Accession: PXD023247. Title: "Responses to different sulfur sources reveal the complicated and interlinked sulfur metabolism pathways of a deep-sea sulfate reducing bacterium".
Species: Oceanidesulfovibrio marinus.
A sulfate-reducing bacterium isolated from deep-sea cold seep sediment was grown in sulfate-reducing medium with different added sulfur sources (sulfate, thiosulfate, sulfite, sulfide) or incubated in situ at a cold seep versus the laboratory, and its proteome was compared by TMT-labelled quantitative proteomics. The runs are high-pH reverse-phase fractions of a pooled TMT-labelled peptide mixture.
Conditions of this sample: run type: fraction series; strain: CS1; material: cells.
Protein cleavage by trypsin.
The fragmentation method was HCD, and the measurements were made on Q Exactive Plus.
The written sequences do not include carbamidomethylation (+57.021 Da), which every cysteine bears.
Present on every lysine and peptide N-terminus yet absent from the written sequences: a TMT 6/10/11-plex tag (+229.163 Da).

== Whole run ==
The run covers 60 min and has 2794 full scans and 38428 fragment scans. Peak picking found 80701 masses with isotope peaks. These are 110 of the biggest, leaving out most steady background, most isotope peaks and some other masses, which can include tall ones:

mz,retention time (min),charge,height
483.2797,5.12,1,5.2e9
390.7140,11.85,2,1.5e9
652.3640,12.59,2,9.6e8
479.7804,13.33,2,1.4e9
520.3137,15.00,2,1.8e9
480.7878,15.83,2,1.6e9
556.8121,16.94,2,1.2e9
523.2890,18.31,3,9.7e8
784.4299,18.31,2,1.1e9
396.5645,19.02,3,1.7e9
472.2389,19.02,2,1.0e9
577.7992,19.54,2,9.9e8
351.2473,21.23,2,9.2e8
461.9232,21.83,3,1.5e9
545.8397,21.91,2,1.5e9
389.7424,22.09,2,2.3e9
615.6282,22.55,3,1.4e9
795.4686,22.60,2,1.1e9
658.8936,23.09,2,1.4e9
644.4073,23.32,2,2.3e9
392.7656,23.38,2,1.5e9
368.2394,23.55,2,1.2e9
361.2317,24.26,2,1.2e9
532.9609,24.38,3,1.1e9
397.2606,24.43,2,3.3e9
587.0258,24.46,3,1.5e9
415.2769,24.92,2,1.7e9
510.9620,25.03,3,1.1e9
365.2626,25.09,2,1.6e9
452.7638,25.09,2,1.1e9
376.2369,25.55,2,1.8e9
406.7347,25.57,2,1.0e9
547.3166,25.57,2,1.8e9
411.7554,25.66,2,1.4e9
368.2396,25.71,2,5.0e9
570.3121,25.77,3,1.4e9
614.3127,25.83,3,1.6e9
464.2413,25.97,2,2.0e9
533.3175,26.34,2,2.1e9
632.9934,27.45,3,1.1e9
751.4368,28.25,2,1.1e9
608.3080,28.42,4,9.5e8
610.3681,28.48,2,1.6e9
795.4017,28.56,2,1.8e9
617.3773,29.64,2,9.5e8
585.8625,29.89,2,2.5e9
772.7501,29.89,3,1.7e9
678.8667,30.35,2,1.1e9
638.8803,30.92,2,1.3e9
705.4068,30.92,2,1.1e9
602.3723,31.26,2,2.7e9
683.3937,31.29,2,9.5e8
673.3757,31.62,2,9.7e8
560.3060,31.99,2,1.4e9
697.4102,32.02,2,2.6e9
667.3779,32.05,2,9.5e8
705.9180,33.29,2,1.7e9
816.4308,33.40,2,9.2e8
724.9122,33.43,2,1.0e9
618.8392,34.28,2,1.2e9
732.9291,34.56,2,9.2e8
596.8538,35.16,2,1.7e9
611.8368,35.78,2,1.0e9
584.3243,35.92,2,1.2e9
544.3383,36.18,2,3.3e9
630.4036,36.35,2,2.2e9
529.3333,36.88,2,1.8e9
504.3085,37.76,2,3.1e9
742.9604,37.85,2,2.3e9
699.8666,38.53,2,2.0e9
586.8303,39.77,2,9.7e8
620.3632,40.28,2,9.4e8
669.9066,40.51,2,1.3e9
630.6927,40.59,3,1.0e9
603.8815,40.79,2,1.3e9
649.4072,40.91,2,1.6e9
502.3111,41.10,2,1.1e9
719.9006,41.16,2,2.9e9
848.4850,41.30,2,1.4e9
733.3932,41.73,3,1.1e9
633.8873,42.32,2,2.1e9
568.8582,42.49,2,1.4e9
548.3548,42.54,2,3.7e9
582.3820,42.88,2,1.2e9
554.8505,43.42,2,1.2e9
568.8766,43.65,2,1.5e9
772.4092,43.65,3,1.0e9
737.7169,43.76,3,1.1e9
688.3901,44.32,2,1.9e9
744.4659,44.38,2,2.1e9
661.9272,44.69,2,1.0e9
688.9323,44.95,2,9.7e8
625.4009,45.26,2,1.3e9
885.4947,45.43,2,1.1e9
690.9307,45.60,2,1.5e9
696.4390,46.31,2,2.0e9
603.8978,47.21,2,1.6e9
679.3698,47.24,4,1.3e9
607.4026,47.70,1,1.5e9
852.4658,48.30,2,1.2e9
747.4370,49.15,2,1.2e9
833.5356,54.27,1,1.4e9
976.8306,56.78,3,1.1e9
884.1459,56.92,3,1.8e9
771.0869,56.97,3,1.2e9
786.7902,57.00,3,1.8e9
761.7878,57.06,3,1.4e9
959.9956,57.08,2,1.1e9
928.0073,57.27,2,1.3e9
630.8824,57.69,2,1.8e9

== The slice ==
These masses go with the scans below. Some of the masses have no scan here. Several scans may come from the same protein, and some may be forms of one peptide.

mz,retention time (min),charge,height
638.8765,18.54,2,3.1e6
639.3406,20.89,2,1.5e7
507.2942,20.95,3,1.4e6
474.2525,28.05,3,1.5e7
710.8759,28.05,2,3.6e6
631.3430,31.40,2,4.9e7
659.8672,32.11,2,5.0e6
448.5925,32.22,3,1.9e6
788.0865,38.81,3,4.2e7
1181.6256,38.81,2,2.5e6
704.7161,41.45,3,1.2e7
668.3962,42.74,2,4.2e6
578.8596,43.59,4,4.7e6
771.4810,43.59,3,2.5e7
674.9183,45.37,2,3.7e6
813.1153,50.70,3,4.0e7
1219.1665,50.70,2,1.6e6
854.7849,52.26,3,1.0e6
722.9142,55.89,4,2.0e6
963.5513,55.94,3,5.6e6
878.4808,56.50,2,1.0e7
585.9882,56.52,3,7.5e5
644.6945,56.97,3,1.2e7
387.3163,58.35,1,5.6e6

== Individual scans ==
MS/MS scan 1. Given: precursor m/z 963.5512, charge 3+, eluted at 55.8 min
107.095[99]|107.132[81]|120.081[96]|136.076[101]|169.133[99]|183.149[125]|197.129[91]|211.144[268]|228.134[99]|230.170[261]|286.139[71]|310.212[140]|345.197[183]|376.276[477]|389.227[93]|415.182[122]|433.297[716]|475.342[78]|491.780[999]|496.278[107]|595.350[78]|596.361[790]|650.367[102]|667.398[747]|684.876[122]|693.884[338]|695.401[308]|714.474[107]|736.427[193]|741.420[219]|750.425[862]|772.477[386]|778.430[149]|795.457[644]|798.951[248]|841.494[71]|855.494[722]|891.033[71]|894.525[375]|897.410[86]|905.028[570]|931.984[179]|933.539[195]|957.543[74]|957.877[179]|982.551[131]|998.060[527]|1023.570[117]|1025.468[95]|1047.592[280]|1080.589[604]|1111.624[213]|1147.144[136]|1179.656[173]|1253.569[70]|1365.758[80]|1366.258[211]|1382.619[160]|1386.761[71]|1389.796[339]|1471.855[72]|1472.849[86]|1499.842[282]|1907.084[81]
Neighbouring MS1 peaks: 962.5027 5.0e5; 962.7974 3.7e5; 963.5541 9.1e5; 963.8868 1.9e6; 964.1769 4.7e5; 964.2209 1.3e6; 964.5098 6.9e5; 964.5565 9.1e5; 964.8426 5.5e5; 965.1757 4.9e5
Marked peaks: 376.276 -> y1 +K; 433.297 -> y2 +G; 596.361 -> y3 +Y; 667.398 -> y4 +A; 795.457 -> y5 +Q; 894.525 -> y6 +V; 1023.570 -> y7 +E; 1080.589 -> y8 +G; 1179.656 -> y9 +V; 1389.796 -> y11 +PL; 695.401 -> y11++; 1907.084 -> y16; 345.197 -> b1 +D; 982.551 -> b7; 491.780 -> b7++; 650.367 -> b10++ +GFI; 1386.761 -> b11 +S; 693.884 -> b11++; 1499.842 -> b12 +L; 750.425 -> b12++; 798.951 -> b13++ +P; 855.494 -> b14++ +L; 905.028 -> b15++ +V; 933.539 -> b16++ +G; 998.060 -> b17++ +E; 1047.592 -> b18++ +V; 1111.624 -> b19++ +Q; 1147.144 -> b20++ +A; 778.430 -> y5-NH3; 684.876 -> b11-H2O++; 741.420 -> b12-H2O++; 1471.855 -> a12; 957.543 -> precursor-H2O+++; 957.877 -> precursor-NH3+++; 183.149 -> int. LP-CO; 211.144 -> int. LP; 228.134 -> int. VQ; 286.139 -> int. VGE; 310.212 -> int. PLV; 496.278 -> int. PLVGE; 595.350 -> int. PLVGEV; 120.081 -> imm. F; 136.076 -> imm. Y; 230.170 -> cleaved tag; 1472.849 -> a12 isotope
Candidates, best first:
#1 DVAVRPDGFISLPLVGEVQAYGK - 99%
From: Polysaccharide export outer membrane protein (DQK91_16185, A0A6P1ZFG8)

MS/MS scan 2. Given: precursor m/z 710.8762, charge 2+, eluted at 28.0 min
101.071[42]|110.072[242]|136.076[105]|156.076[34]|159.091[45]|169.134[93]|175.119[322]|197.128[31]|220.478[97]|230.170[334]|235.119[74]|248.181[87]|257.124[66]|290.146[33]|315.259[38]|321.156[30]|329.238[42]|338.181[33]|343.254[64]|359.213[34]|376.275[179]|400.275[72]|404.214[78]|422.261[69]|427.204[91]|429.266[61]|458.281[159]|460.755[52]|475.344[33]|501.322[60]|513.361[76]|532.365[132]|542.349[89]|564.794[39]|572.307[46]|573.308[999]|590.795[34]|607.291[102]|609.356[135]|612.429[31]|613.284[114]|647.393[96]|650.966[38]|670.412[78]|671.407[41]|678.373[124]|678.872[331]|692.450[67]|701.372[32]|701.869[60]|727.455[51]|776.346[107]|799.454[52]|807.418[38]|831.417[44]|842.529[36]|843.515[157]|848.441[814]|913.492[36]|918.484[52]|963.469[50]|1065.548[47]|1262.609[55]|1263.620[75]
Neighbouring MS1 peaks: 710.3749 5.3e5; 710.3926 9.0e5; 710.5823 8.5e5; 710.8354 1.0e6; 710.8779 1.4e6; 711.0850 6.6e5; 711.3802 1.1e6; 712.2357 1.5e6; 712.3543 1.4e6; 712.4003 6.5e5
Marked peaks: 175.119 -> y1 +R; 338.181 -> y2 +Y; 848.441 -> y6; 963.469 -> y7 +D; 343.254 -> b1 +L; 458.281 -> b2 +D; 573.308 -> b3 +D; 807.418 -> b5 +PH; 404.214 -> b5++; 460.755 -> b6++ +L; 321.156 -> y2-NH3; 831.417 -> y6-NH3; 1065.548 -> b7-H2O; 315.259 -> a1; 701.869 -> precursor-H2O++; 235.119 -> int. PH; 110.072 -> imm. H; 136.076 -> imm. Y; 230.170 -> cleaved tag
Candidates, best first:
#1 LDDPHLYYR - 99%
From: Aminoglycoside phosphotransferase family protein (E8L03_17850, A0ABX6NJ33)

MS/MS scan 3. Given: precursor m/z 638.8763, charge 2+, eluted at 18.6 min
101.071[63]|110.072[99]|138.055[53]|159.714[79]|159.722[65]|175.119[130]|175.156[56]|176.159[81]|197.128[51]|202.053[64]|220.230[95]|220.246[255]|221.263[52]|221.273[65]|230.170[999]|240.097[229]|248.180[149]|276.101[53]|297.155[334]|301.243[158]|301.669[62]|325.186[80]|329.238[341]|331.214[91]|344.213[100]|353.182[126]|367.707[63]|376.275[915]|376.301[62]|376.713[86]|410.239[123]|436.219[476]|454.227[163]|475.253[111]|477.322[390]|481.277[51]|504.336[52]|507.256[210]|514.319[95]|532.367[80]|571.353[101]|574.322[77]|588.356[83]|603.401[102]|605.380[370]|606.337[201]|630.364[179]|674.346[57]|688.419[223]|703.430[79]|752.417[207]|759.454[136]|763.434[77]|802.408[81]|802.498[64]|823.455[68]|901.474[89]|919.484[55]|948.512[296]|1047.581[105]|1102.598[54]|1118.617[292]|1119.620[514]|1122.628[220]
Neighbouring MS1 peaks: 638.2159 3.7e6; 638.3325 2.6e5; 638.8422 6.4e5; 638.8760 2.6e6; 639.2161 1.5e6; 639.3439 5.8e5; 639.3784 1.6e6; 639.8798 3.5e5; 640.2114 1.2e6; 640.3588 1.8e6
Marked peaks: 376.275 -> y1 +K; 532.367 -> y3 +GV; 603.401 -> y4 +A; 763.434 -> y5 +C; 948.512 -> y7 +GQ; 329.238 -> b1 +V; 514.319 -> b3 +GQ; 674.346 -> b4 +C; 802.408 -> b6 +AG; 901.474 -> b7 +V; 301.243 -> a1; 630.364 -> precursor-NH3++; 101.071 -> imm. Q; 230.170 -> cleaved tag
Candidates, best first:
#1 VGQCAGVK - 99%
From: YnbE family lipoprotein (E8L03_02085, A0ABX6NDG0)

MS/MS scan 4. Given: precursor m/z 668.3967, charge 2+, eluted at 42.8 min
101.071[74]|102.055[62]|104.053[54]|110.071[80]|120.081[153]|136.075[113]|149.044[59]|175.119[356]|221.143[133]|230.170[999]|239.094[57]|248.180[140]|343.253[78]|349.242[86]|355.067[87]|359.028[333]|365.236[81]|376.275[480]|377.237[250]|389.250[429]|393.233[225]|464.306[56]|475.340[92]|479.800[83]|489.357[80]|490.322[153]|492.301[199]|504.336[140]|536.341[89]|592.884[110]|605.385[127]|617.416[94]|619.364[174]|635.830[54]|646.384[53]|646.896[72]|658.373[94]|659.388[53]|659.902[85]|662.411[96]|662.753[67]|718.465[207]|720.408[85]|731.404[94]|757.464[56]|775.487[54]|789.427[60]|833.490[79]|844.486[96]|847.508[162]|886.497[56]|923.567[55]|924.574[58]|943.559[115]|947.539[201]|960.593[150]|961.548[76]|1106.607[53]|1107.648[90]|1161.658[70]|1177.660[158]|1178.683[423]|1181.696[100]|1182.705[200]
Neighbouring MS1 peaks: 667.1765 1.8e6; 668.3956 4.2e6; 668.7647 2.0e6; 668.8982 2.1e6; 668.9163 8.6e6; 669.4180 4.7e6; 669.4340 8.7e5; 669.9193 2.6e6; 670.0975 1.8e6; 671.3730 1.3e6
Marked peaks: 175.119 -> y1 +R; 389.250 -> y3 +TL; 731.404 -> y7; 844.486 -> y8 +I; 943.559 -> y9 +V; 393.233 -> b1 +Y; 492.301 -> b2 +V; 605.385 -> b3 +I; 662.411 -> b4 +G; 775.487 -> b5 +L; 947.539 -> b7 +GD; 365.236 -> a1; 464.306 -> a2; 659.388 -> precursor-H2O++; 136.075 -> imm. Y; 230.170 -> cleaved tag
Candidates, best first:
#1 YVIGLGDTLR - 99%
From: Polysaccharide export outer membrane protein (DQK91_16185, A0A6P1ZFG8)
Further peaks fit a co-eluting peptide: FLETLQK (2+, m/z 668.92): 376.275 -> y1; 490.322 -> b2; 504.336 -> y2; 617.416 -> y3; 619.364 -> b3; 718.465 -> y4; 720.408 -> b4; 833.490 -> b5; 847.508 -> y5; 960.593 -> y6; 961.548 -> b6

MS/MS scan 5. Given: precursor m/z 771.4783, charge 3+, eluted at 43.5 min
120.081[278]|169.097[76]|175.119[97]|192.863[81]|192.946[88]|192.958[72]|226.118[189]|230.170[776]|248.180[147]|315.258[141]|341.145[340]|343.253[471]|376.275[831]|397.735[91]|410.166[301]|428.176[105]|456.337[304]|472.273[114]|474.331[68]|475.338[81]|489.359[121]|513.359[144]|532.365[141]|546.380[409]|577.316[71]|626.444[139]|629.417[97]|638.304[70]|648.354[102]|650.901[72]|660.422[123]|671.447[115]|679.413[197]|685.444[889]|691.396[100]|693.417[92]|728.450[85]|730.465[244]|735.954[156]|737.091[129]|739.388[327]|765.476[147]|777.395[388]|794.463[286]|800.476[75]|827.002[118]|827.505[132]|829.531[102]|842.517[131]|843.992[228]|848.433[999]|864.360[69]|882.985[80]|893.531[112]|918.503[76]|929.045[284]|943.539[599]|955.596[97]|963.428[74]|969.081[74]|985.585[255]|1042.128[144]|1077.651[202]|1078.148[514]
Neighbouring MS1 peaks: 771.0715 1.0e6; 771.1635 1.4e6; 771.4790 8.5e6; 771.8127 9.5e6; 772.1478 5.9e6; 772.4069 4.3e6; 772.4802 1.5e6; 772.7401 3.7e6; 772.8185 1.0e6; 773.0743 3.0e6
Marked peaks: 376.275 -> y1 +K; 475.338 -> y2 +V; 532.365 -> y3 +G; 660.422 -> y4 +Q; 943.539 -> y7 +PGE; 472.273 -> y7++; 650.901 -> y8++ +K; 679.413 -> y9++ +G; 735.954 -> y10++ +I; 800.476 -> y11++ +E; 843.992 -> y12++ +S; 929.045 -> y14++ +GI; 985.585 -> y15++ +L; 343.253 -> b1 +L; 456.337 -> b2 +L; 513.359 -> b3 +G; 626.444 -> b4 +I; 842.517 -> b6 +SE; 955.596 -> b7 +I; 685.444 -> b9++ +GK; 827.002 -> b12++ +PGE; 969.081 -> b15++ +QGV; 315.258 -> a1; 765.476 -> precursor-H2O+++; 230.170 -> cleaved tag; 827.505 -> b12++ isotope
Candidates, best first:
#1 LLGISEIGKPGEQGVK - 99%
From: Aminoglycoside phosphotransferase family protein (E8L03_17850, A0ABX6NJ33)
Further peaks fit a co-eluting peptide: EAFAEAPQDSFVTM[+15.9949]GIK (3+, m/z 772.41): 489.359 -> y2; 546.380 -> y3; 577.316 -> b3; 648.354 -> b4; 693.417 -> y4; 777.395 -> b5; 794.463 -> y5; 848.433 -> b6; 893.531 -> y6

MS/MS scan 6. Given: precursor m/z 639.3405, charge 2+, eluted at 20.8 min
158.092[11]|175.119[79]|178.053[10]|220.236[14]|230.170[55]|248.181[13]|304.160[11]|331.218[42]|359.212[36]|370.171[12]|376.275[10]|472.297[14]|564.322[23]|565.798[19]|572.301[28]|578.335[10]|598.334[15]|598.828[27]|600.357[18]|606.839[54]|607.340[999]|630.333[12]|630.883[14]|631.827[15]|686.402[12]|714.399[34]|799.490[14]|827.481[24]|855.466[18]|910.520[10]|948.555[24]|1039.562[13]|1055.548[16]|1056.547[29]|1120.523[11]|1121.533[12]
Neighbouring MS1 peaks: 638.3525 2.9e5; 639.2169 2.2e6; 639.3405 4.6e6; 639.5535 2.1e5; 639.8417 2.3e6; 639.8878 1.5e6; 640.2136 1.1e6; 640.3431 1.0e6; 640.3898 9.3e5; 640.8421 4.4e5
Marked peaks: 175.119 -> y1 +R; 304.160 -> y2 +E; 359.212 -> b1 +E; 472.297 -> b2 +L; 600.357 -> b3 +Q; 714.399 -> b4 +N; 827.481 -> b5 +L; 158.092 -> y1-NH3; 855.466 -> y7-CH4SO; 910.520 -> b6-CH4SO; 1039.562 -> b7-CH4SO; 331.218 -> a1; 686.402 -> a4; 799.490 -> a5; 607.340 -> precursor-CH4SO++; 630.333 -> precursor-H2O++; 230.170 -> cleaved tag
Candidates, best first:
#1 ELQNLM[+15.9949]ER - 99%
From: Sigma-54-dependent Fis family transcriptional regulator (DQK91_01625, A0A6P1ZLG8)

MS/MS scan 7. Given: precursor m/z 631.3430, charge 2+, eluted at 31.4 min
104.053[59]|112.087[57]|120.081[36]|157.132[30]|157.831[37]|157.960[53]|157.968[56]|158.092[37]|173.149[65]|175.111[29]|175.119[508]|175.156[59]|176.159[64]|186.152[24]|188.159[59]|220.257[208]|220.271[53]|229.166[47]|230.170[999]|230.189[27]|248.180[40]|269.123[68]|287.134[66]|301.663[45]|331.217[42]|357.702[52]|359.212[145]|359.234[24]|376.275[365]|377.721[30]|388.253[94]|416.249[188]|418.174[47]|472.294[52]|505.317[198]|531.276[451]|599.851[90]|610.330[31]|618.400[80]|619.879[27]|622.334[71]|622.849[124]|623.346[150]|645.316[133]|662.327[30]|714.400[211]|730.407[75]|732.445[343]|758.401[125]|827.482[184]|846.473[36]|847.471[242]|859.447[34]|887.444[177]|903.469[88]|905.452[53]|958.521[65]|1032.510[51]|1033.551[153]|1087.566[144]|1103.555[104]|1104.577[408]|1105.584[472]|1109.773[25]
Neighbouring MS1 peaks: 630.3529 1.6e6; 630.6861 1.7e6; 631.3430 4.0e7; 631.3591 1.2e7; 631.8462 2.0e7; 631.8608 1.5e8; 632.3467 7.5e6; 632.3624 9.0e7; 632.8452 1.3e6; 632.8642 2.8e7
Relative to scan 6, this peptide measures about 16.00 Da lighter. Shared peaks include scan 6's b1, b2, b4, b5 and y1.
Marked peaks: 175.119 -> y1 +R; 662.327 -> y5; 903.469 -> y7 +LQ; 359.212 -> b1 +E; 472.294 -> b2 +L; 714.400 -> b4 +QN; 827.482 -> b5 +L; 958.521 -> b6 +M; 1087.566 -> b7 +E; 158.092 -> y1-NH3; 287.134 -> y2-NH3; 418.174 -> y3-NH3; 331.217 -> a1; 622.334 -> precursor-H2O++; 104.053 -> imm. M; 112.087 -> imm. R-NH3; 230.170 -> cleaved tag
Candidates, best first:
#1 ELQNLMER - 99%
From: Sigma-54-dependent Fis family transcriptional regulator (DQK91_01625, A0A6P1ZLG8)

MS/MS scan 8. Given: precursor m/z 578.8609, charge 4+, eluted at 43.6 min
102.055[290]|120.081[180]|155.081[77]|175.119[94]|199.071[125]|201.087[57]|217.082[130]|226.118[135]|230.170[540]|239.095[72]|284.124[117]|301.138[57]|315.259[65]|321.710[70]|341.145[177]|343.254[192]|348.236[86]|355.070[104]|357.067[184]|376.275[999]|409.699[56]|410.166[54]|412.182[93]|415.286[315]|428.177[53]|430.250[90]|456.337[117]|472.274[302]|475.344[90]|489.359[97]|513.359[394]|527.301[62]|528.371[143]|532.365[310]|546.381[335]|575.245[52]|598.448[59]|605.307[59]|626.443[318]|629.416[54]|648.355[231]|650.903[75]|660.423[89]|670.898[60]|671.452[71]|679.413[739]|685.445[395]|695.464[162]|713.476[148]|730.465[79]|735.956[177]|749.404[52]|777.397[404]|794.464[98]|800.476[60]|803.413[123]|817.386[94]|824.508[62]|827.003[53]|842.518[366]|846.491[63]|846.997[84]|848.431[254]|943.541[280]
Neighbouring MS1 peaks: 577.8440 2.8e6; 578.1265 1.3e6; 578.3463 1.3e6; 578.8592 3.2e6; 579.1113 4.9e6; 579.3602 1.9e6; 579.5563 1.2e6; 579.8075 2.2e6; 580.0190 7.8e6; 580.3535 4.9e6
Same neutral mass as scan 5, in a different charge state and at about the same time. Shared peaks include scan 5's y3, y4, y7, y7++, y8++, y9++, y10++ and y11++.
Marked peaks: 376.275 -> y1 +K; 475.344 -> y2 +V; 532.365 -> y3 +G; 660.423 -> y4 +Q; 846.491 -> y6 +GE; 943.541 -> y7 +P; 472.274 -> y7++; 650.903 -> y8++ +K; 679.413 -> y9++ +G; 735.956 -> y10++ +I; 800.476 -> y11++ +E; 343.254 -> b1 +L; 456.337 -> b2 +L; 513.359 -> b3 +G; 626.443 -> b4 +I; 713.476 -> b5 +S; 842.518 -> b6 +E; 685.445 -> b9++ +IGK; 827.003 -> b12++ +PGE; 670.898 -> y9-NH3++; 695.464 -> b5-H2O; 824.508 -> b6-H2O; 315.259 -> a1; 598.448 -> a4; 155.081 -> int. PG; 199.071 -> int. SE-H2O; 217.082 -> int. SE; 284.124 -> int. PGE; 412.182 -> int. PGEQ; 415.286 -> int. GK; 528.371 -> int. IGK; 102.055 -> imm. E; 230.170 -> cleaved tag
Candidates, best first:
#1 LLGISEIGKPGEQGVK - 99%
From: Aminoglycoside phosphotransferase family protein (E8L03_17850, A0ABX6NJ33)
Further peaks fit a co-eluting peptide: EAFAEAPQDSFVTM[+15.9949]GIK (4+, m/z 579.56): 430.250 -> b2; 489.359 -> y2; 546.381 -> y3; 648.355 -> b4; 777.397 -> b5; 794.464 -> y5; 848.431 -> b6

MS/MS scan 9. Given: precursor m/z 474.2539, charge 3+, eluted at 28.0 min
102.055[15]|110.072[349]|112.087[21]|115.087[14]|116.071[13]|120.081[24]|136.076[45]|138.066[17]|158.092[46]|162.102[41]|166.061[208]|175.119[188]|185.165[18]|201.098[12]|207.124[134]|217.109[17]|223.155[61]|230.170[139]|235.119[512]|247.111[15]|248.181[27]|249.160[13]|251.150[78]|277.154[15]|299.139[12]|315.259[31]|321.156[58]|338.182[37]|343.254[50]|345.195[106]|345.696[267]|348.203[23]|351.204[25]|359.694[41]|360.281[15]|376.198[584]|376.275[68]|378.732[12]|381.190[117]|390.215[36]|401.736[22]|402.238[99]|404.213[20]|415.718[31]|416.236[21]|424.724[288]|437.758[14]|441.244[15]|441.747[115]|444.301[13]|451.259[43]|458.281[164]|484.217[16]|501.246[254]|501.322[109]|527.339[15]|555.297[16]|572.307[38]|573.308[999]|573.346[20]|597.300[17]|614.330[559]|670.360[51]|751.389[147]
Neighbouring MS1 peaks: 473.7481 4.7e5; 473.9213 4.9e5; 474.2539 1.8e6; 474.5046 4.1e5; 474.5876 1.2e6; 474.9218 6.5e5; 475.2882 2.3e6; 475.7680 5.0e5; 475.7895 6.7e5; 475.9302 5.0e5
Same neutral mass as scan 2, at another charge and at about the same time. Shared peaks include that scan's b1, b2, b3, b5++, y1 and y2.
Marked peaks: 175.119 -> y1 +R; 338.182 -> y2 +Y; 501.246 -> y3 +Y; 614.330 -> y4 +L; 751.389 -> y5 +H; 376.198 -> y5++; 424.724 -> y6++ +P; 343.254 -> b1 +L; 458.281 -> b2 +D; 573.308 -> b3 +D; 670.360 -> b4 +P; 404.213 -> b5++ +H; 158.092 -> y1-NH3; 321.156 -> y2-NH3; 484.217 -> y3-NH3; 597.300 -> y4-NH3; 555.297 -> b3-H2O; 315.259 -> a1; 207.124 -> int. PH-CO; 223.155 -> int. HL-CO; 235.119 -> int. PH; 249.160 -> int. LY-CO; 251.150 -> int. HL; 277.154 -> int. LY; 348.203 -> int. PHL; 110.072 -> imm. H; 112.087 -> imm. R-NH3; 136.076 -> imm. Y; 230.170 -> cleaved tag
Candidates, best first:
#1 LDDPHLYYR - 99%
From: Aminoglycoside phosphotransferase family protein (E8L03_17850, A0ABX6NJ33)

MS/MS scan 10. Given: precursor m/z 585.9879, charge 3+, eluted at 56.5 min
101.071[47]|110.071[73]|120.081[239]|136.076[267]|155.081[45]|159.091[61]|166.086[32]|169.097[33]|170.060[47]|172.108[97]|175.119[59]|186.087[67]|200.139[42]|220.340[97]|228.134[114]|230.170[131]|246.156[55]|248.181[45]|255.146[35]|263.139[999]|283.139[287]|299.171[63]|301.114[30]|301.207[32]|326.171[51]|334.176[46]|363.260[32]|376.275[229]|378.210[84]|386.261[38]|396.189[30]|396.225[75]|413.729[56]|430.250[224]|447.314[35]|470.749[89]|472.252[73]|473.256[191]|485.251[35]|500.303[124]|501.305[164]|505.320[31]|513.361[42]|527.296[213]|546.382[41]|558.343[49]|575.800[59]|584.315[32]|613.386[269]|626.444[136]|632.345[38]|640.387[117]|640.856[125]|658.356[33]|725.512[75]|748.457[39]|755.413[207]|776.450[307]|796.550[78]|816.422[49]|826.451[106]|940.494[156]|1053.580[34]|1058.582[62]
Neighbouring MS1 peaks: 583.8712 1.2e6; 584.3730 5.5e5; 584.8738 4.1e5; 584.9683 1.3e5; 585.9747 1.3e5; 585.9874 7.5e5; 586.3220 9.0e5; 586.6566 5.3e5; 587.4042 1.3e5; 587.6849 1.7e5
Marked peaks: 166.086 -> y1 +F; 263.139 -> y2 +P; 334.176 -> y3 +A; 301.207 -> b1 +A; 430.250 -> b2 +E; 640.387 -> b4 +PL; 755.413 -> b5 +D; 826.451 -> b6 +A; 940.494 -> b7 +N; 1053.580 -> b8 +L; 299.171 -> int. ANL; 301.114 -> int. DAN; 326.171 -> int. PLD; 120.081 -> imm. F; 230.170 -> cleaved tag
Candidates, best first:
#1 AEPLDANLNLAAAPF - 99%
From: YnbE family lipoprotein (E8L03_02085, A0ABX6NDG0)

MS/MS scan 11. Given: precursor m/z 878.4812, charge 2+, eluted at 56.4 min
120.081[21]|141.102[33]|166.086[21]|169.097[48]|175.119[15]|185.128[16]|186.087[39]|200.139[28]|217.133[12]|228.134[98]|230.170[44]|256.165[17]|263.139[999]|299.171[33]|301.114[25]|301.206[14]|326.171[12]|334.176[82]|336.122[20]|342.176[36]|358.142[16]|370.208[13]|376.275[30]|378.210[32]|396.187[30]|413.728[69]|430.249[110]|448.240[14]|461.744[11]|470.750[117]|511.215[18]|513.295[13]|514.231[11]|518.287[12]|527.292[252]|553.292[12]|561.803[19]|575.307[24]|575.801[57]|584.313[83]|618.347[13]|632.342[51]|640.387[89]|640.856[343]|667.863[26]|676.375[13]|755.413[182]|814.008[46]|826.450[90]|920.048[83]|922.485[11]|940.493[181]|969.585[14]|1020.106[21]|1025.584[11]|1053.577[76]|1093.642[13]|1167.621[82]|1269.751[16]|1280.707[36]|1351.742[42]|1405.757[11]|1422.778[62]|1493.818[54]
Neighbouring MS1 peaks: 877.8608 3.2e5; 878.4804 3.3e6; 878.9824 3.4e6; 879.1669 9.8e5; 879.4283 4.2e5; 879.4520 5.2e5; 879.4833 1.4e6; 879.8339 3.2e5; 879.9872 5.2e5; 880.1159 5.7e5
The same neutral mass as scan 10, in a different charge state and at about the same time. Shared peaks include that scan's b4, b5, b6, b7, b8, y1, y2 and y3.
Marked peaks: 166.086 -> y1 +F; 263.139 -> y2 +P; 334.176 -> y3 +A; 301.206 -> b1 +A; 430.249 -> b2 +E; 640.387 -> b4 +PL; 755.413 -> b5 +D; 826.450 -> b6 +A; 940.493 -> b7 +N; 1053.577 -> b8 +L; 1167.621 -> b9 +N; 1280.707 -> b10 +L; 1351.742 -> b11 +A; 1422.778 -> b12 +A; 1493.818 -> b13 +A; 922.485 -> b7-H2O; 1405.757 -> b12-NH3; 1025.584 -> a8; 141.102 -> int. AP-CO; 169.097 -> int. AP; 185.128 -> int. LA; 186.087 -> int. AN; 200.139 -> int. NL-CO; 228.134 -> int. NL; 256.165 -> int. LAA; 299.171 -> int. ANL; 301.114 -> int. DAN; 326.171 -> int. PLD; 342.176 -> int. NLN; 370.208 -> int. NLAA; 120.081 -> imm. F; 230.170 -> cleaved tag
Candidates, best first:
#1 AEPLDANLNLAAAPF - 99%
From: YnbE family lipoprotein (E8L03_02085, A0ABX6NDG0)

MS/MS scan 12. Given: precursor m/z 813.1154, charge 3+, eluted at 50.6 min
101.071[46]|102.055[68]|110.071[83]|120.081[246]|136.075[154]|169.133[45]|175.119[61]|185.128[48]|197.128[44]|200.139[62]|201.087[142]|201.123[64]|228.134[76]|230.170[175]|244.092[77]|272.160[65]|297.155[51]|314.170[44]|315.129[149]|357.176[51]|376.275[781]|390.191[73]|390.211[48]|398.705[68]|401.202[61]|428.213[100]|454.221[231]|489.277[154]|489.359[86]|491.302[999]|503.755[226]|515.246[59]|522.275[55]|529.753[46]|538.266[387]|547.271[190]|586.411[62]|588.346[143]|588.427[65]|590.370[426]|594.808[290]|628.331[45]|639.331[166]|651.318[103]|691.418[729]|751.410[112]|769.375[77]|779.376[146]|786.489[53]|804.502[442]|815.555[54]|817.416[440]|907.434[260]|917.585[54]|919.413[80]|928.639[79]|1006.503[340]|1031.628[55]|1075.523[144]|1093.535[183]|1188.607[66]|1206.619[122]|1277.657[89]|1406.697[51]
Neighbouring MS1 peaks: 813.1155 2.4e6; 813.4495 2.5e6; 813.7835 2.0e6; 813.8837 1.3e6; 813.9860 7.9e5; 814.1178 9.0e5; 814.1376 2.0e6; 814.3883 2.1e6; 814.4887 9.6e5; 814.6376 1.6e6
Marked peaks: 376.275 -> y1 +K; 491.302 -> y2 +D; 590.370 -> y3 +V; 691.418 -> y4 +T; 804.502 -> y5 +L; 917.585 -> y6 +L; 1031.628 -> y7 +N; 522.275 -> b2 +YE; 651.318 -> b3 +E; 779.376 -> b4 +Q; 907.434 -> b5 +Q; 1006.503 -> b6 +V; 1093.535 -> b7 +S; 1206.619 -> b8 +L; 1277.657 -> b9 +A; 1406.697 -> b10 +E; 786.489 -> y5-H2O; 1075.523 -> b7-H2O; 1188.607 -> b8-H2O; 185.128 -> int. LA; 200.139 -> int. QV-CO; 201.087 -> int. AE; 201.123 -> int. SL; 228.134 -> int. QV; 244.092 -> int. EN; 272.160 -> int. SLA; 314.170 -> int. LAE; 315.129 -> int. AEN; 357.176 -> int. ENL; 401.202 -> int. SLAE; 428.213 -> int. LAEN; 101.071 -> imm. Q; 102.055 -> imm. E; 136.075 -> imm. Y; 230.170 -> cleaved tag
Candidates, best first:
#1 YEEQQVSLAENLLTVDK - 99%
From: YnbE family lipoprotein (E8L03_02085, A0ABX6NDG0)

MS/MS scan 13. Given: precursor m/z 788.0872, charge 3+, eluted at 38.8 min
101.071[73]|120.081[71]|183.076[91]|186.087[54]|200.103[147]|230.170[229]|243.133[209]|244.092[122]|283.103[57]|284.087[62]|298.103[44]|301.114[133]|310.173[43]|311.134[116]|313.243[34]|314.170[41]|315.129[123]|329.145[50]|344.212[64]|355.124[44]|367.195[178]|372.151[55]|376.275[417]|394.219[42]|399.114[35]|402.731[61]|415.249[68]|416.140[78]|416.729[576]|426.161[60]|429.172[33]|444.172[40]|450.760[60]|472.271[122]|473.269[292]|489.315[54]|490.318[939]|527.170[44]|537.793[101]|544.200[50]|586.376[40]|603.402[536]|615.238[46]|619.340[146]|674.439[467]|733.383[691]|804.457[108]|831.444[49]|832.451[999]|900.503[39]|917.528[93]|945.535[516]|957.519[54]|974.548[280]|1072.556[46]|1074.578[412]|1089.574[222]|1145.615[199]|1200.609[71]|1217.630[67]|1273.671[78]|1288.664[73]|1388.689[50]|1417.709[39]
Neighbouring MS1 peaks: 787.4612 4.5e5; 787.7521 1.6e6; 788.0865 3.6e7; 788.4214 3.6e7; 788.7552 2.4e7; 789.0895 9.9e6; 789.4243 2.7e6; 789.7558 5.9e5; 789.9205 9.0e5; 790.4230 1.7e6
Marked peaks: 376.275 -> y1 +K; 490.318 -> y2 +N; 603.402 -> y3 +L; 674.439 -> y4 +A; 917.528 -> y6 +QD; 974.548 -> y7 +G; 1089.574 -> y8 +D; 1217.630 -> y9 +Q; 1288.664 -> y10 +A; 1417.709 -> y11 +E; 344.212 -> b1 +N; 415.249 -> b2 +A; 472.271 -> b3 +G; 619.340 -> b4 +F; 733.383 -> b5 +N; 832.451 -> b6 +V; 945.535 -> b7 +I; 1074.578 -> b8 +E; 1145.615 -> b9 +A; 1273.671 -> b10 +Q; 1388.689 -> b11 +D; 586.376 -> y3-NH3; 900.503 -> y6-NH3; 957.519 -> y7-NH3; 1072.556 -> y8-NH3; 1200.609 -> y9-NH3; 804.457 -> a6; 186.087 -> int. GQ; 200.103 -> int. AQ; 243.133 -> int. IE; 244.092 -> int. QD; 301.114 -> int. QDG; 311.134 -> int. EAQ-H2O; 314.170 -> int. IEA; 315.129 -> int. AQD; 329.145 -> int. EAQ; 372.151 -> int. AQDG; 416.140 -> int. DGQD; 429.172 -> int. QDGQ; 444.172 -> int. EAQD; 101.071 -> imm. Q; 120.081 -> imm. F; 230.170 -> cleaved tag
Candidates, best first:
#1 NAGFNVIEAQDGQDALNK - 99%
From: Response regulator (DQK91_07230, A0A6P1ZM92)

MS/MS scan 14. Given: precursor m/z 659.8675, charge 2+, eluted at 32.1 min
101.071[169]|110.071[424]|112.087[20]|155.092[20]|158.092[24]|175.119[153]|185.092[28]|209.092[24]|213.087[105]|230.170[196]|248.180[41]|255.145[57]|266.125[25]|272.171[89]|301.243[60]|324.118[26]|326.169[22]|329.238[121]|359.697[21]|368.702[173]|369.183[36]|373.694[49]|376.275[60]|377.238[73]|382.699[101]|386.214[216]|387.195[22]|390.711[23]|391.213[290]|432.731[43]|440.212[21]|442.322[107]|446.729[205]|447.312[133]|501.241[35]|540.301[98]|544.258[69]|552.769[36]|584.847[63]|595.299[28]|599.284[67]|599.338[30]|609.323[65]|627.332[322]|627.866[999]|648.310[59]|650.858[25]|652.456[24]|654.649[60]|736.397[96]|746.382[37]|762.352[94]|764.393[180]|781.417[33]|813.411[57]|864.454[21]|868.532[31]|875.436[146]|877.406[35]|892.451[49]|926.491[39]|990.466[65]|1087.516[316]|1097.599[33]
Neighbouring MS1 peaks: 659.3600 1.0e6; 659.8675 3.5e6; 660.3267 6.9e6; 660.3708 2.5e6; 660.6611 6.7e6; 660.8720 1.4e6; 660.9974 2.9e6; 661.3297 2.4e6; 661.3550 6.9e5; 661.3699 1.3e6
Marked peaks: 175.119 -> y1 +R; 877.406 -> y7; 329.238 -> b1 +V; 442.322 -> b2 +L; 652.456 -> b4 +PL; 868.532 -> b6 +SE; 158.092 -> y1-NH3; 387.195 -> y3-CH4SO; 813.411 -> y7-CH4SO; 926.491 -> y8-CH4SO; 301.243 -> a1; 627.866 -> precursor-CH4SO++; 650.858 -> precursor-H2O++; 112.087 -> imm. R-NH3; 230.170 -> cleaved tag
Candidates, best first:
#1 VLPLSEM[+15.9949]ER - 90%
From: Sigma-54-dependent Fis family transcriptional regulator (DQK91_01625, A0A6P1ZLG8)
Further peaks fit a co-eluting peptide: FYSHQPDLNFDNPR (3+, m/z 660.33): 272.171 -> y2; 386.214 -> y3; 501.241 -> y4; 540.301 -> b2; 627.332 -> b3; 648.310 -> y5; 762.352 -> y6; 764.393 -> b4; 875.436 -> y7; 892.451 -> b5; 990.466 -> y8; 1087.516 -> y9

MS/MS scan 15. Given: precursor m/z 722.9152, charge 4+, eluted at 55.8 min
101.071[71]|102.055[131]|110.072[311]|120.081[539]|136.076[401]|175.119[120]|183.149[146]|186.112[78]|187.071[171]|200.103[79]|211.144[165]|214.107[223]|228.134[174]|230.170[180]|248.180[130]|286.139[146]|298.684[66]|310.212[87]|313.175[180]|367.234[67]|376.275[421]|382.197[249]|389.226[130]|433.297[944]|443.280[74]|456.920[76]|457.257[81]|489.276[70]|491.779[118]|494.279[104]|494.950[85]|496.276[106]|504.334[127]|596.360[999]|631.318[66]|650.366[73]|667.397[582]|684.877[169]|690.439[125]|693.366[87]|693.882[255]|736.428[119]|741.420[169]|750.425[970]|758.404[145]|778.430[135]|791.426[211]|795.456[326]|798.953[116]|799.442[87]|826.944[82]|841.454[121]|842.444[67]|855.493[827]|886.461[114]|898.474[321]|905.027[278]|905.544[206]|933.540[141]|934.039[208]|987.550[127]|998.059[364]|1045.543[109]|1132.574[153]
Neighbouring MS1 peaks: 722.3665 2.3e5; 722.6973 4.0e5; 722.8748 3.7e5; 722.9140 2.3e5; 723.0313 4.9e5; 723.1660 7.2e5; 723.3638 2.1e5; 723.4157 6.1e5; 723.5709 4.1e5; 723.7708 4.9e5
Same neutral mass as scan 1, in a different charge state and at about the same time. Recurring here: scan 1's b15++, b16++, b17++, y1, y2, y3, y4 and y5.
Marked peaks: 376.275 -> y1 +K; 433.297 -> y2 +G; 596.360 -> y3 +Y; 298.684 -> y3++; 667.397 -> y4 +A; 795.456 -> y5 +Q; 491.779 -> b7++; 650.366 -> b10++ +GFI; 693.882 -> b11++ +S; 750.425 -> b12++ +L; 798.953 -> b13++ +P; 855.493 -> b14++ +L; 905.027 -> b15++ +V; 933.540 -> b16++ +G; 998.059 -> b17++ +E; 778.430 -> y5-NH3; 684.877 -> b11-H2O++; 741.420 -> b12-H2O++; 183.149 -> int. LP-CO; 187.071 -> int. GE; 200.103 -> int. QA; 211.144 -> int. LP; 228.134 -> int. VQ; 286.139 -> int. VGE; 310.212 -> int. PLV; 367.234 -> int. PLVG; 496.276 -> int. PLVGE; 101.071 -> imm. Q; 102.055 -> imm. E; 120.081 -> imm. F; 136.076 -> imm. Y; 230.170 -> cleaved tag; 934.039 -> b16++ isotope
Candidates, best first:
#1 DVAVRPDGFISLPLVGEVQAYGK - 99%
From: Polysaccharide export outer membrane protein (DQK91_16185, A0A6P1ZFG8)

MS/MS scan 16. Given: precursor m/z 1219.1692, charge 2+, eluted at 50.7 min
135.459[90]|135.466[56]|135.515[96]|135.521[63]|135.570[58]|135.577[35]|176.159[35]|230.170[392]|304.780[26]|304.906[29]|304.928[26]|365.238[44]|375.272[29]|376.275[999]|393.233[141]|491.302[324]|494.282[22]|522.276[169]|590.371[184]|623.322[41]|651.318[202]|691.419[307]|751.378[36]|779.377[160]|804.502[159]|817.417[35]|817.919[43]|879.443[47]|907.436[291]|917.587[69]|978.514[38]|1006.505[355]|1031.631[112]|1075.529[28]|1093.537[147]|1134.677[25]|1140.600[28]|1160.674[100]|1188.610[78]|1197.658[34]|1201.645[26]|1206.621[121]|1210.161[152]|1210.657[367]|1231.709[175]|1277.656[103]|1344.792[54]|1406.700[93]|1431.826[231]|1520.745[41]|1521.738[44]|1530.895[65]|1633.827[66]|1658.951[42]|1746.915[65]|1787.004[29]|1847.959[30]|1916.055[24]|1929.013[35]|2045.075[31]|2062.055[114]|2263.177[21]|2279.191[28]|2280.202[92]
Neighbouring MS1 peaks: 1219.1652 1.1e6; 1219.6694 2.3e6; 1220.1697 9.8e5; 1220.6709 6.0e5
Same neutral mass as scan 12, in a different charge state and at about the same time. Recurring here: scan 12's b10, y1, y2, y3, y4, y5, y6 and y7.
Marked peaks: 376.275 -> y1 +K; 491.302 -> y2 +D; 590.371 -> y3 +V; 691.419 -> y4 +T; 804.502 -> y5 +L; 917.587 -> y6 +L; 1031.631 -> y7 +N; 1160.674 -> y8 +E; 1231.709 -> y9 +A; 1344.792 -> y10 +L; 1431.826 -> y11 +S; 1530.895 -> y12 +V; 1658.951 -> y13 +Q; 1787.004 -> y14 +Q; 1916.055 -> y15 +E; 393.233 -> b1 +Y; 522.276 -> b2 +E; 651.318 -> b3 +E; 779.377 -> b4 +Q; 907.436 -> b5 +Q; 1006.505 -> b6 +V; 1093.537 -> b7 +S; 1206.621 -> b8 +L; 1277.656 -> b9 +A; 1406.700 -> b10 +E; 1520.745 -> b11 +N; 1633.827 -> b12 +L; 1746.915 -> b13 +L; 1847.959 -> b14 +T; 2062.055 -> b16 +VD; 1075.529 -> b7-H2O; 1188.610 -> b8-H2O; 1929.013 -> b15-H2O; 365.238 -> a1; 494.282 -> a2; 623.322 -> a3; 751.378 -> a4; 879.443 -> a5; 978.514 -> a6; 1210.161 -> precursor-H2O++; 1210.657 -> precursor-NH3++; 230.170 -> cleaved tag; 1521.738 -> b11 isotope
Candidates, best first:
#1 YEEQQVSLAENLLTVDK - 99%
From: YnbE family lipoprotein (E8L03_02085, A0ABX6NDG0)

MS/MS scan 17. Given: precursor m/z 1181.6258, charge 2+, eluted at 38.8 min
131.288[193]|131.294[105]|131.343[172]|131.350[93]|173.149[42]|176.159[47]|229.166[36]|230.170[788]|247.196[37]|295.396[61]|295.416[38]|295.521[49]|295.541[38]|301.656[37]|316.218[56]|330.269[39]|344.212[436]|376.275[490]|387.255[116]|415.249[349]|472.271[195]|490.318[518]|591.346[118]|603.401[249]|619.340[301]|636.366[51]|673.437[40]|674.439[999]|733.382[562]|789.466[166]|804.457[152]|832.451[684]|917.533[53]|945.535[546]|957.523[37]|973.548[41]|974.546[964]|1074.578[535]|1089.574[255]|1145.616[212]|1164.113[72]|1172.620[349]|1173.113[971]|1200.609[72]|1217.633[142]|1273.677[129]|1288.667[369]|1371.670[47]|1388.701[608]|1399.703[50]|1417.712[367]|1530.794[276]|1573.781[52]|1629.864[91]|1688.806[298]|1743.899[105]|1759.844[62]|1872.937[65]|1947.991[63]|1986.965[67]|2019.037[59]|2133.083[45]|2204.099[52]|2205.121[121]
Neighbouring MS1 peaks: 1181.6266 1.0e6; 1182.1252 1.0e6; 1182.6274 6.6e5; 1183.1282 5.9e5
The same neutral mass as scan 13, in a different charge state and at about the same time. Recurring here: scan 13's y3, y4, y6, y7, y8, y9, y10 and y11.
Marked peaks: 376.275 -> y1 +K; 490.318 -> y2 +N; 603.401 -> y3 +L; 674.439 -> y4 +A; 789.466 -> y5 +D; 917.533 -> y6 +Q; 974.546 -> y7 +G; 1089.574 -> y8 +D; 1217.633 -> y9 +Q; 1288.667 -> y10 +A; 1417.712 -> y11 +E; 1530.794 -> y12 +I; 1629.864 -> y13 +V; 1743.899 -> y14 +N; 1947.991 -> y16 +GF; 2019.037 -> y17 +A; 344.212 -> b1 +N; 415.249 -> b2 +A; 472.271 -> b3 +G; 619.340 -> b4 +F; 733.382 -> b5 +N; 832.451 -> b6 +V; 945.535 -> b7 +I; 1074.578 -> b8 +E; 1145.616 -> b9 +A; 1273.677 -> b10 +Q; 1388.701 -> b11 +D; 1573.781 -> b13 +GQ; 1688.806 -> b14 +D; 1759.844 -> b15 +A; 1872.937 -> b16 +L; 1986.965 -> b17 +N; 957.523 -> y7-NH3; 1200.609 -> y9-NH3; 1399.703 -> y11-H2O; 1371.670 -> b11-NH3; 316.218 -> a1; 387.255 -> a2; 591.346 -> a4; 804.457 -> a6; 1172.620 -> precursor-H2O++; 1173.113 -> precursor-NH3++; 230.170 -> cleaved tag
Candidates, best first:
#1 NAGFNVIEAQDGQDALNK - 99%
From: Response regulator (DQK91_07230, A0A6P1ZM92)

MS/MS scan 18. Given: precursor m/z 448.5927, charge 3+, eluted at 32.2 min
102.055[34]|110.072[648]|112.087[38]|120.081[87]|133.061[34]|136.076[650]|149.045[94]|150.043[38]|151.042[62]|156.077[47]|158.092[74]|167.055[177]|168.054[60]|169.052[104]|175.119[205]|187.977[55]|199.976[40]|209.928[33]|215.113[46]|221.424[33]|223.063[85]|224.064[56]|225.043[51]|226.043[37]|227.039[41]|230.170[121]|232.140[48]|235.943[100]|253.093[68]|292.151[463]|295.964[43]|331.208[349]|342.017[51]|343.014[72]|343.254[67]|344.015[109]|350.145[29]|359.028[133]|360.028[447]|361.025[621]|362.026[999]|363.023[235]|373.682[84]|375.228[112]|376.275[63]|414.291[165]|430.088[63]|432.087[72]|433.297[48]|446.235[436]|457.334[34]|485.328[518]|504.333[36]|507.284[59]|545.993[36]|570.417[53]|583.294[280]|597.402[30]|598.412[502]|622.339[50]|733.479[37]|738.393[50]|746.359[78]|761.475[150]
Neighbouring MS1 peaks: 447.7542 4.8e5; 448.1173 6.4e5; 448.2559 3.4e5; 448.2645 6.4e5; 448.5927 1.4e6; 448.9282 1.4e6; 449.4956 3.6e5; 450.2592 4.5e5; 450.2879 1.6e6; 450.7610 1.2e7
Marked peaks: 175.119 -> y1 +R; 232.140 -> y2 +G; 331.208 -> y3 +V; 446.235 -> y4 +D; 583.294 -> y5 +H; 292.151 -> y5++; 746.359 -> y6 +Y; 373.682 -> y6++; 343.254 -> b1 +L; 414.291 -> b2 +A; 485.328 -> b3 +A; 598.412 -> b4 +L; 761.475 -> b5 +Y; 507.284 -> b7++ +HD; 158.092 -> y1-NH3; 215.113 -> y2-NH3; 457.334 -> a3; 570.417 -> a4; 733.479 -> a5; 253.093 -> int. HD; 110.072 -> imm. H; 112.087 -> imm. R-NH3; 136.076 -> imm. Y; 230.170 -> cleaved tag
Candidates, best first:
#1 LAALYHDVGR - 99%
From: HD domain-containing protein (E8L03_06045, A0ABX6ND55)

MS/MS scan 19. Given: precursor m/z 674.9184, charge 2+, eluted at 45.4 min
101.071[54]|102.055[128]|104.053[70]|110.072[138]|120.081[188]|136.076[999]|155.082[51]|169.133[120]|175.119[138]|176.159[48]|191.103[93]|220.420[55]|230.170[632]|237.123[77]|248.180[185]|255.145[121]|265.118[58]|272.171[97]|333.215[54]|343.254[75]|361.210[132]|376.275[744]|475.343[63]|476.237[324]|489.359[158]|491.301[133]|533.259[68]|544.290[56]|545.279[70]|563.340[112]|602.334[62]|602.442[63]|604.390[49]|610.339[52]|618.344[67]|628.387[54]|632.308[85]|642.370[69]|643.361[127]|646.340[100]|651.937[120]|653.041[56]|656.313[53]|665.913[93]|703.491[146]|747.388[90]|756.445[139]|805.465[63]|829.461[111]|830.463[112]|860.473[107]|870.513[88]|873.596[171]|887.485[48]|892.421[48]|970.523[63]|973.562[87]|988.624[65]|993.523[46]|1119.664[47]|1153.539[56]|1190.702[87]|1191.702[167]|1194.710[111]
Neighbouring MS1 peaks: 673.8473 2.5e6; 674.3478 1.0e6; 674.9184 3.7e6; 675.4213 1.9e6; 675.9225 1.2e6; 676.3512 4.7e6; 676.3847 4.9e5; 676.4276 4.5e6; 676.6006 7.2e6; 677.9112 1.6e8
Marked peaks: 376.275 -> y1 +K; 489.359 -> y2 +I; 602.442 -> y3 +L; 703.491 -> y4 +T; 873.596 -> y6 +GI; 988.624 -> y7 +D; 361.210 -> b1 +M; 476.237 -> b2 +D; 533.259 -> b3 +G; 646.340 -> b4 +I; 747.388 -> b5 +T; 860.473 -> b6 +L; 973.562 -> b7 +I; 333.215 -> a1; 618.344 -> a4; 665.913 -> precursor-H2O++; 104.053 -> imm. M; 230.170 -> cleaved tag
Candidates, best first:
#1 MDGITLIK - 99%
From: Response regulator (DQK91_07230, A0A6P1ZM92)

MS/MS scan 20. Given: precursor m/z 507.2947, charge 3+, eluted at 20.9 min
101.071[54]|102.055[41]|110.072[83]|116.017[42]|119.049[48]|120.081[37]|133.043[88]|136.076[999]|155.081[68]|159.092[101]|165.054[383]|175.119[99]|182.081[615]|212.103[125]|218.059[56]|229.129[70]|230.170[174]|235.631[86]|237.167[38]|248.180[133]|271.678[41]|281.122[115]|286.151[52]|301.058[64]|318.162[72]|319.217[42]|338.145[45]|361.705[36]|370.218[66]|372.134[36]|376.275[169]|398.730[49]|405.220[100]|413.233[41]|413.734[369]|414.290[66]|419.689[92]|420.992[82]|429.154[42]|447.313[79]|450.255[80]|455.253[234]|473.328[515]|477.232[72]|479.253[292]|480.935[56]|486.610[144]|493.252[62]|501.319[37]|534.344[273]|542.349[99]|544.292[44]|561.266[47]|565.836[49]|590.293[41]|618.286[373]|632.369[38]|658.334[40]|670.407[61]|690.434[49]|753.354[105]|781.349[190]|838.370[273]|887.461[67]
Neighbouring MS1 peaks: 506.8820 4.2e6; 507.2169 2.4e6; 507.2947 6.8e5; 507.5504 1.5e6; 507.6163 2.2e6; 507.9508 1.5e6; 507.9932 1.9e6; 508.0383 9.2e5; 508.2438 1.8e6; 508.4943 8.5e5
Marked peaks: 376.275 -> y1 +K; 447.313 -> y2 +A; 534.344 -> y3 +S; 690.434 -> y5 +GV; 414.290 -> b2 +IA; 542.349 -> b3 +Q; 670.407 -> b4 +Q; 887.461 -> b6 +CG; 101.071 -> imm. Q; 133.043 -> imm. C(cam); 230.170 -> cleaved tag
Candidates, best first:
#1 IAQQCGVSAK - 90%
From: Nucleoside transporter/FeoB GTPase Gate domain-containing protein (E8L03_06010, A0ABX6NNH8)

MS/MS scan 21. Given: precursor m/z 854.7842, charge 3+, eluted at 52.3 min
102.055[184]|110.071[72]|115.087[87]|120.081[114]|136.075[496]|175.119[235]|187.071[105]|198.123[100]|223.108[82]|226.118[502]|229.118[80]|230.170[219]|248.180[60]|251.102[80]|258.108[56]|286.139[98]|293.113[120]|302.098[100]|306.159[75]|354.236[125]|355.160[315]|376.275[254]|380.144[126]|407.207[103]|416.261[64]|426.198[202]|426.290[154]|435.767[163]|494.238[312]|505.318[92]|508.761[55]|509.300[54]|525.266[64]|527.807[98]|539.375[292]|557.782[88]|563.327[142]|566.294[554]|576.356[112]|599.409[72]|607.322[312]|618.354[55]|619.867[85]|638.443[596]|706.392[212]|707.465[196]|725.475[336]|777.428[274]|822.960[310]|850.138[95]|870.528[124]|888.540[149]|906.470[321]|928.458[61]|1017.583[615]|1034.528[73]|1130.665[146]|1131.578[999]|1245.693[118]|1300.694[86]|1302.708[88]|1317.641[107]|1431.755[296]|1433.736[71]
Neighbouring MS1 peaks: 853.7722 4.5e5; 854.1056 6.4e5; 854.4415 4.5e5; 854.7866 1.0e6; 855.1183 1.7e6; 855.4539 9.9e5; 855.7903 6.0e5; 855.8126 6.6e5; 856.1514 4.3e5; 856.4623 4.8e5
Marked peaks: 175.119 -> y1 +R; 306.159 -> y2 +M; 407.207 -> y3 +T; 494.238 -> y4 +S; 607.322 -> y5 +L; 706.392 -> y6 +V; 777.428 -> y7 +A; 906.470 -> y8 +E; 1034.528 -> y9 +Q; 1131.578 -> y10 +P; 566.294 -> y10++; 1317.641 -> y12 +GE; 426.290 -> b2 +PV; 539.375 -> b3 +L; 638.443 -> b4 +V; 725.475 -> b5 +S; 888.540 -> b6 +Y; 1017.583 -> b7 +E; 1130.665 -> b8 +I; 1245.693 -> b9 +D; 1302.708 -> b10 +G; 1431.755 -> b11 +E; 508.761 -> y9-H2O++; 557.782 -> y10-NH3++; 707.465 -> b5-H2O; 870.528 -> b6-H2O; 187.071 -> int. GE; 198.123 -> int. PQ-CO; 223.108 -> int. SY-CO; 226.118 -> int. PQ; 229.118 -> int. ID; 251.102 -> int. SY; 258.108 -> int. QE; 286.139 -> int. IDG; 293.113 -> int. YE; 302.098 -> int. DGE; 355.160 -> int. EPQ; 380.144 -> int. SYE; 426.198 -> int. PQEA; 525.266 -> int. PQEAV; 102.055 -> imm. E; 136.075 -> imm. Y; 230.170 -> cleaved tag
Candidates, best first:
#1 PVLVSYEIDGEPQEAVLSTMR - 99%
From: Aminoglycoside phosphotransferase family protein (E8L03_17850, A0ABX6NJ33)

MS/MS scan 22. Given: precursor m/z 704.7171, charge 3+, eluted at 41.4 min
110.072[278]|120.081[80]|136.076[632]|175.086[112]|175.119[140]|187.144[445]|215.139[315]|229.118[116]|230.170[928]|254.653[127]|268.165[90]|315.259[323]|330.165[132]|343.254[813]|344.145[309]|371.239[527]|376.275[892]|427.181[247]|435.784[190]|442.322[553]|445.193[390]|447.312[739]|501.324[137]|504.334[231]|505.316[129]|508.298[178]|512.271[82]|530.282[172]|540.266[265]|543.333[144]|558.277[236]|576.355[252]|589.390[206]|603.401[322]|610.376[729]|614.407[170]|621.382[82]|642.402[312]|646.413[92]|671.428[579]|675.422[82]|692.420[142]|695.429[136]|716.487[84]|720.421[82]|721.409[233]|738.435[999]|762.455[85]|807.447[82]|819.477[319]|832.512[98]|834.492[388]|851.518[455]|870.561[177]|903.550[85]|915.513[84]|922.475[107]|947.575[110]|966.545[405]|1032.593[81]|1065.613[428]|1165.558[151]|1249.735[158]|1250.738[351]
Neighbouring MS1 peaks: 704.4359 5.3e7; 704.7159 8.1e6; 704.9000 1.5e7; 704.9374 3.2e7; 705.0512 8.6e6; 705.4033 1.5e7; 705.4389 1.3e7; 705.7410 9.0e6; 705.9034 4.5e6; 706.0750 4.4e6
Marked peaks: 175.119 -> y1 +R; 371.239 -> y3 +PV; 508.298 -> y4 +H; 254.653 -> y4++; 621.382 -> y5 +L; 692.420 -> y6 +A; 807.447 -> y7 +D; 922.475 -> y8 +D; 1165.558 -> y10 +DQ; 501.324 -> b3 +SLA; 614.407 -> b4 +L; 671.428 -> b5 +G; 834.492 -> b6 +Y; 947.575 -> b7 +I; 110.072 -> imm. H; 136.076 -> imm. Y; 230.170 -> cleaved tag
Candidates, best first:
#1 SLALGYIDQDDALHPVR - 95%
From: Aminoglycoside phosphotransferase family protein (E8L03_17850, A0ABX6NJ33)
Further peaks fit a co-eluting peptide: IVFGSVAEK (2+, m/z 704.44): 376.275 -> y1; 442.322 -> b2; 505.316 -> y2; 576.355 -> y3; 589.390 -> b3; 646.413 -> b4; 675.422 -> y4; 762.455 -> y5; 819.477 -> y6; 832.512 -> b6; 903.550 -> b7; 966.545 -> y7; 1032.593 -> b8; 1065.613 -> y8

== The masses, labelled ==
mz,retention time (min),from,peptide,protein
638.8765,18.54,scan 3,VGQCAGVK,YnbE family lipoprotein (A0ABX6NDG0)
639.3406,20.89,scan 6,ELQNLM[+15.9949]ER,Sigma-54-dependent Fis family transcriptional regulator (A0A6P1ZLG8)
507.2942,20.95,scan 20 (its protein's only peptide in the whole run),IAQQCGVSAK,Nucleoside transporter/FeoB GTPase Gate domain-containing protein (A0ABX6NNH8) (rests on one peptide)
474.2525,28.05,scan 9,LDDPHLYYR,Aminoglycoside phosphotransferase family protein (A0ABX6NJ33)
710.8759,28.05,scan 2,LDDPHLYYR,Aminoglycoside phosphotransferase family protein (A0ABX6NJ33)
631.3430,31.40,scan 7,ELQNLMER,Sigma-54-dependent Fis family transcriptional regulator (A0A6P1ZLG8)
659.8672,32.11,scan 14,VLPLSEM[+15.9949]ER,Sigma-54-dependent Fis family transcriptional regulator (A0A6P1ZLG8)
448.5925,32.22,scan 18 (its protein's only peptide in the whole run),LAALYHDVGR,HD domain-containing protein (A0ABX6ND55) (rests on one peptide)
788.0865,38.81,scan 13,NAGFNVIEAQDGQDALNK,Response regulator (A0A6P1ZM92)
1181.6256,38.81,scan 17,NAGFNVIEAQDGQDALNK,Response regulator (A0A6P1ZM92)
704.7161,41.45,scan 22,SLALGYIDQDDALHPVR,Aminoglycoside phosphotransferase family protein (A0ABX6NJ33)
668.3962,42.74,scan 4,YVIGLGDTLR,Polysaccharide export outer membrane protein (A0A6P1ZFG8)
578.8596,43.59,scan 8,LLGISEIGKPGEQGVK,Aminoglycoside phosphotransferase family protein (A0ABX6NJ33)
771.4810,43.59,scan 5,LLGISEIGKPGEQGVK,Aminoglycoside phosphotransferase family protein (A0ABX6NJ33)
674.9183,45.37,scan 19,MDGITLIK,Response regulator (A0A6P1ZM92)
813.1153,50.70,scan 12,YEEQQVSLAENLLTVDK,YnbE family lipoprotein (A0ABX6NDG0)
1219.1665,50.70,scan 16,YEEQQVSLAENLLTVDK,YnbE family lipoprotein (A0ABX6NDG0)
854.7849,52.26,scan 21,PVLVSYEIDGEPQEAVLSTMR,Aminoglycoside phosphotransferase family protein (A0ABX6NJ33)
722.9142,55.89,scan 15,DVAVRPDGFISLPLVGEVQAYGK,Polysaccharide export outer membrane protein (A0A6P1ZFG8)
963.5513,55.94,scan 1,DVAVRPDGFISLPLVGEVQAYGK,Polysaccharide export outer membrane protein (A0A6P1ZFG8)
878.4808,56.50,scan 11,AEPLDANLNLAAAPF,YnbE family lipoprotein (A0ABX6NDG0)
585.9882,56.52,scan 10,AEPLDANLNLAAAPF,YnbE family lipoprotein (A0ABX6NDG0)
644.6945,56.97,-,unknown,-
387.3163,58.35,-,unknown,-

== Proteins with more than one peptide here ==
- Scans 1, 4 and 15: 2 peptides of Polysaccharide export outer membrane protein (DQK91_16185, A0A6P1ZFG8). These scans cover residues 113-122 and 134-156 of its 382 residues.
- Scans 2, 5, 8, 9, 21 and 22: 4 peptides of Aminoglycoside phosphotransferase family protein (E8L03_17850, A0ABX6NJ33). These scans cover residues 23-38, 45-65, 97-113 and 165-173 of its 371 residues.
- Scans 3, 10, 11, 12 and 16: 3 peptides of YnbE family lipoprotein (E8L03_02085, A0ABX6NDG0). These scans cover residues 35-49, 126-133 and 179-195 of its 223 residues.
- Scans 6, 7 and 14: 2 peptides of Sigma-54-dependent Fis family transcriptional regulator (DQK91_01625, A0A6P1ZLG8). These scans cover residues 357-364 and 428-436 of its 479 residues.
- Scans 13, 17 and 19: 2 peptides of Response regulator (DQK91_07230, A0A6P1ZM92). These scans cover residues 24-41 and 58-65 of its 120 residues.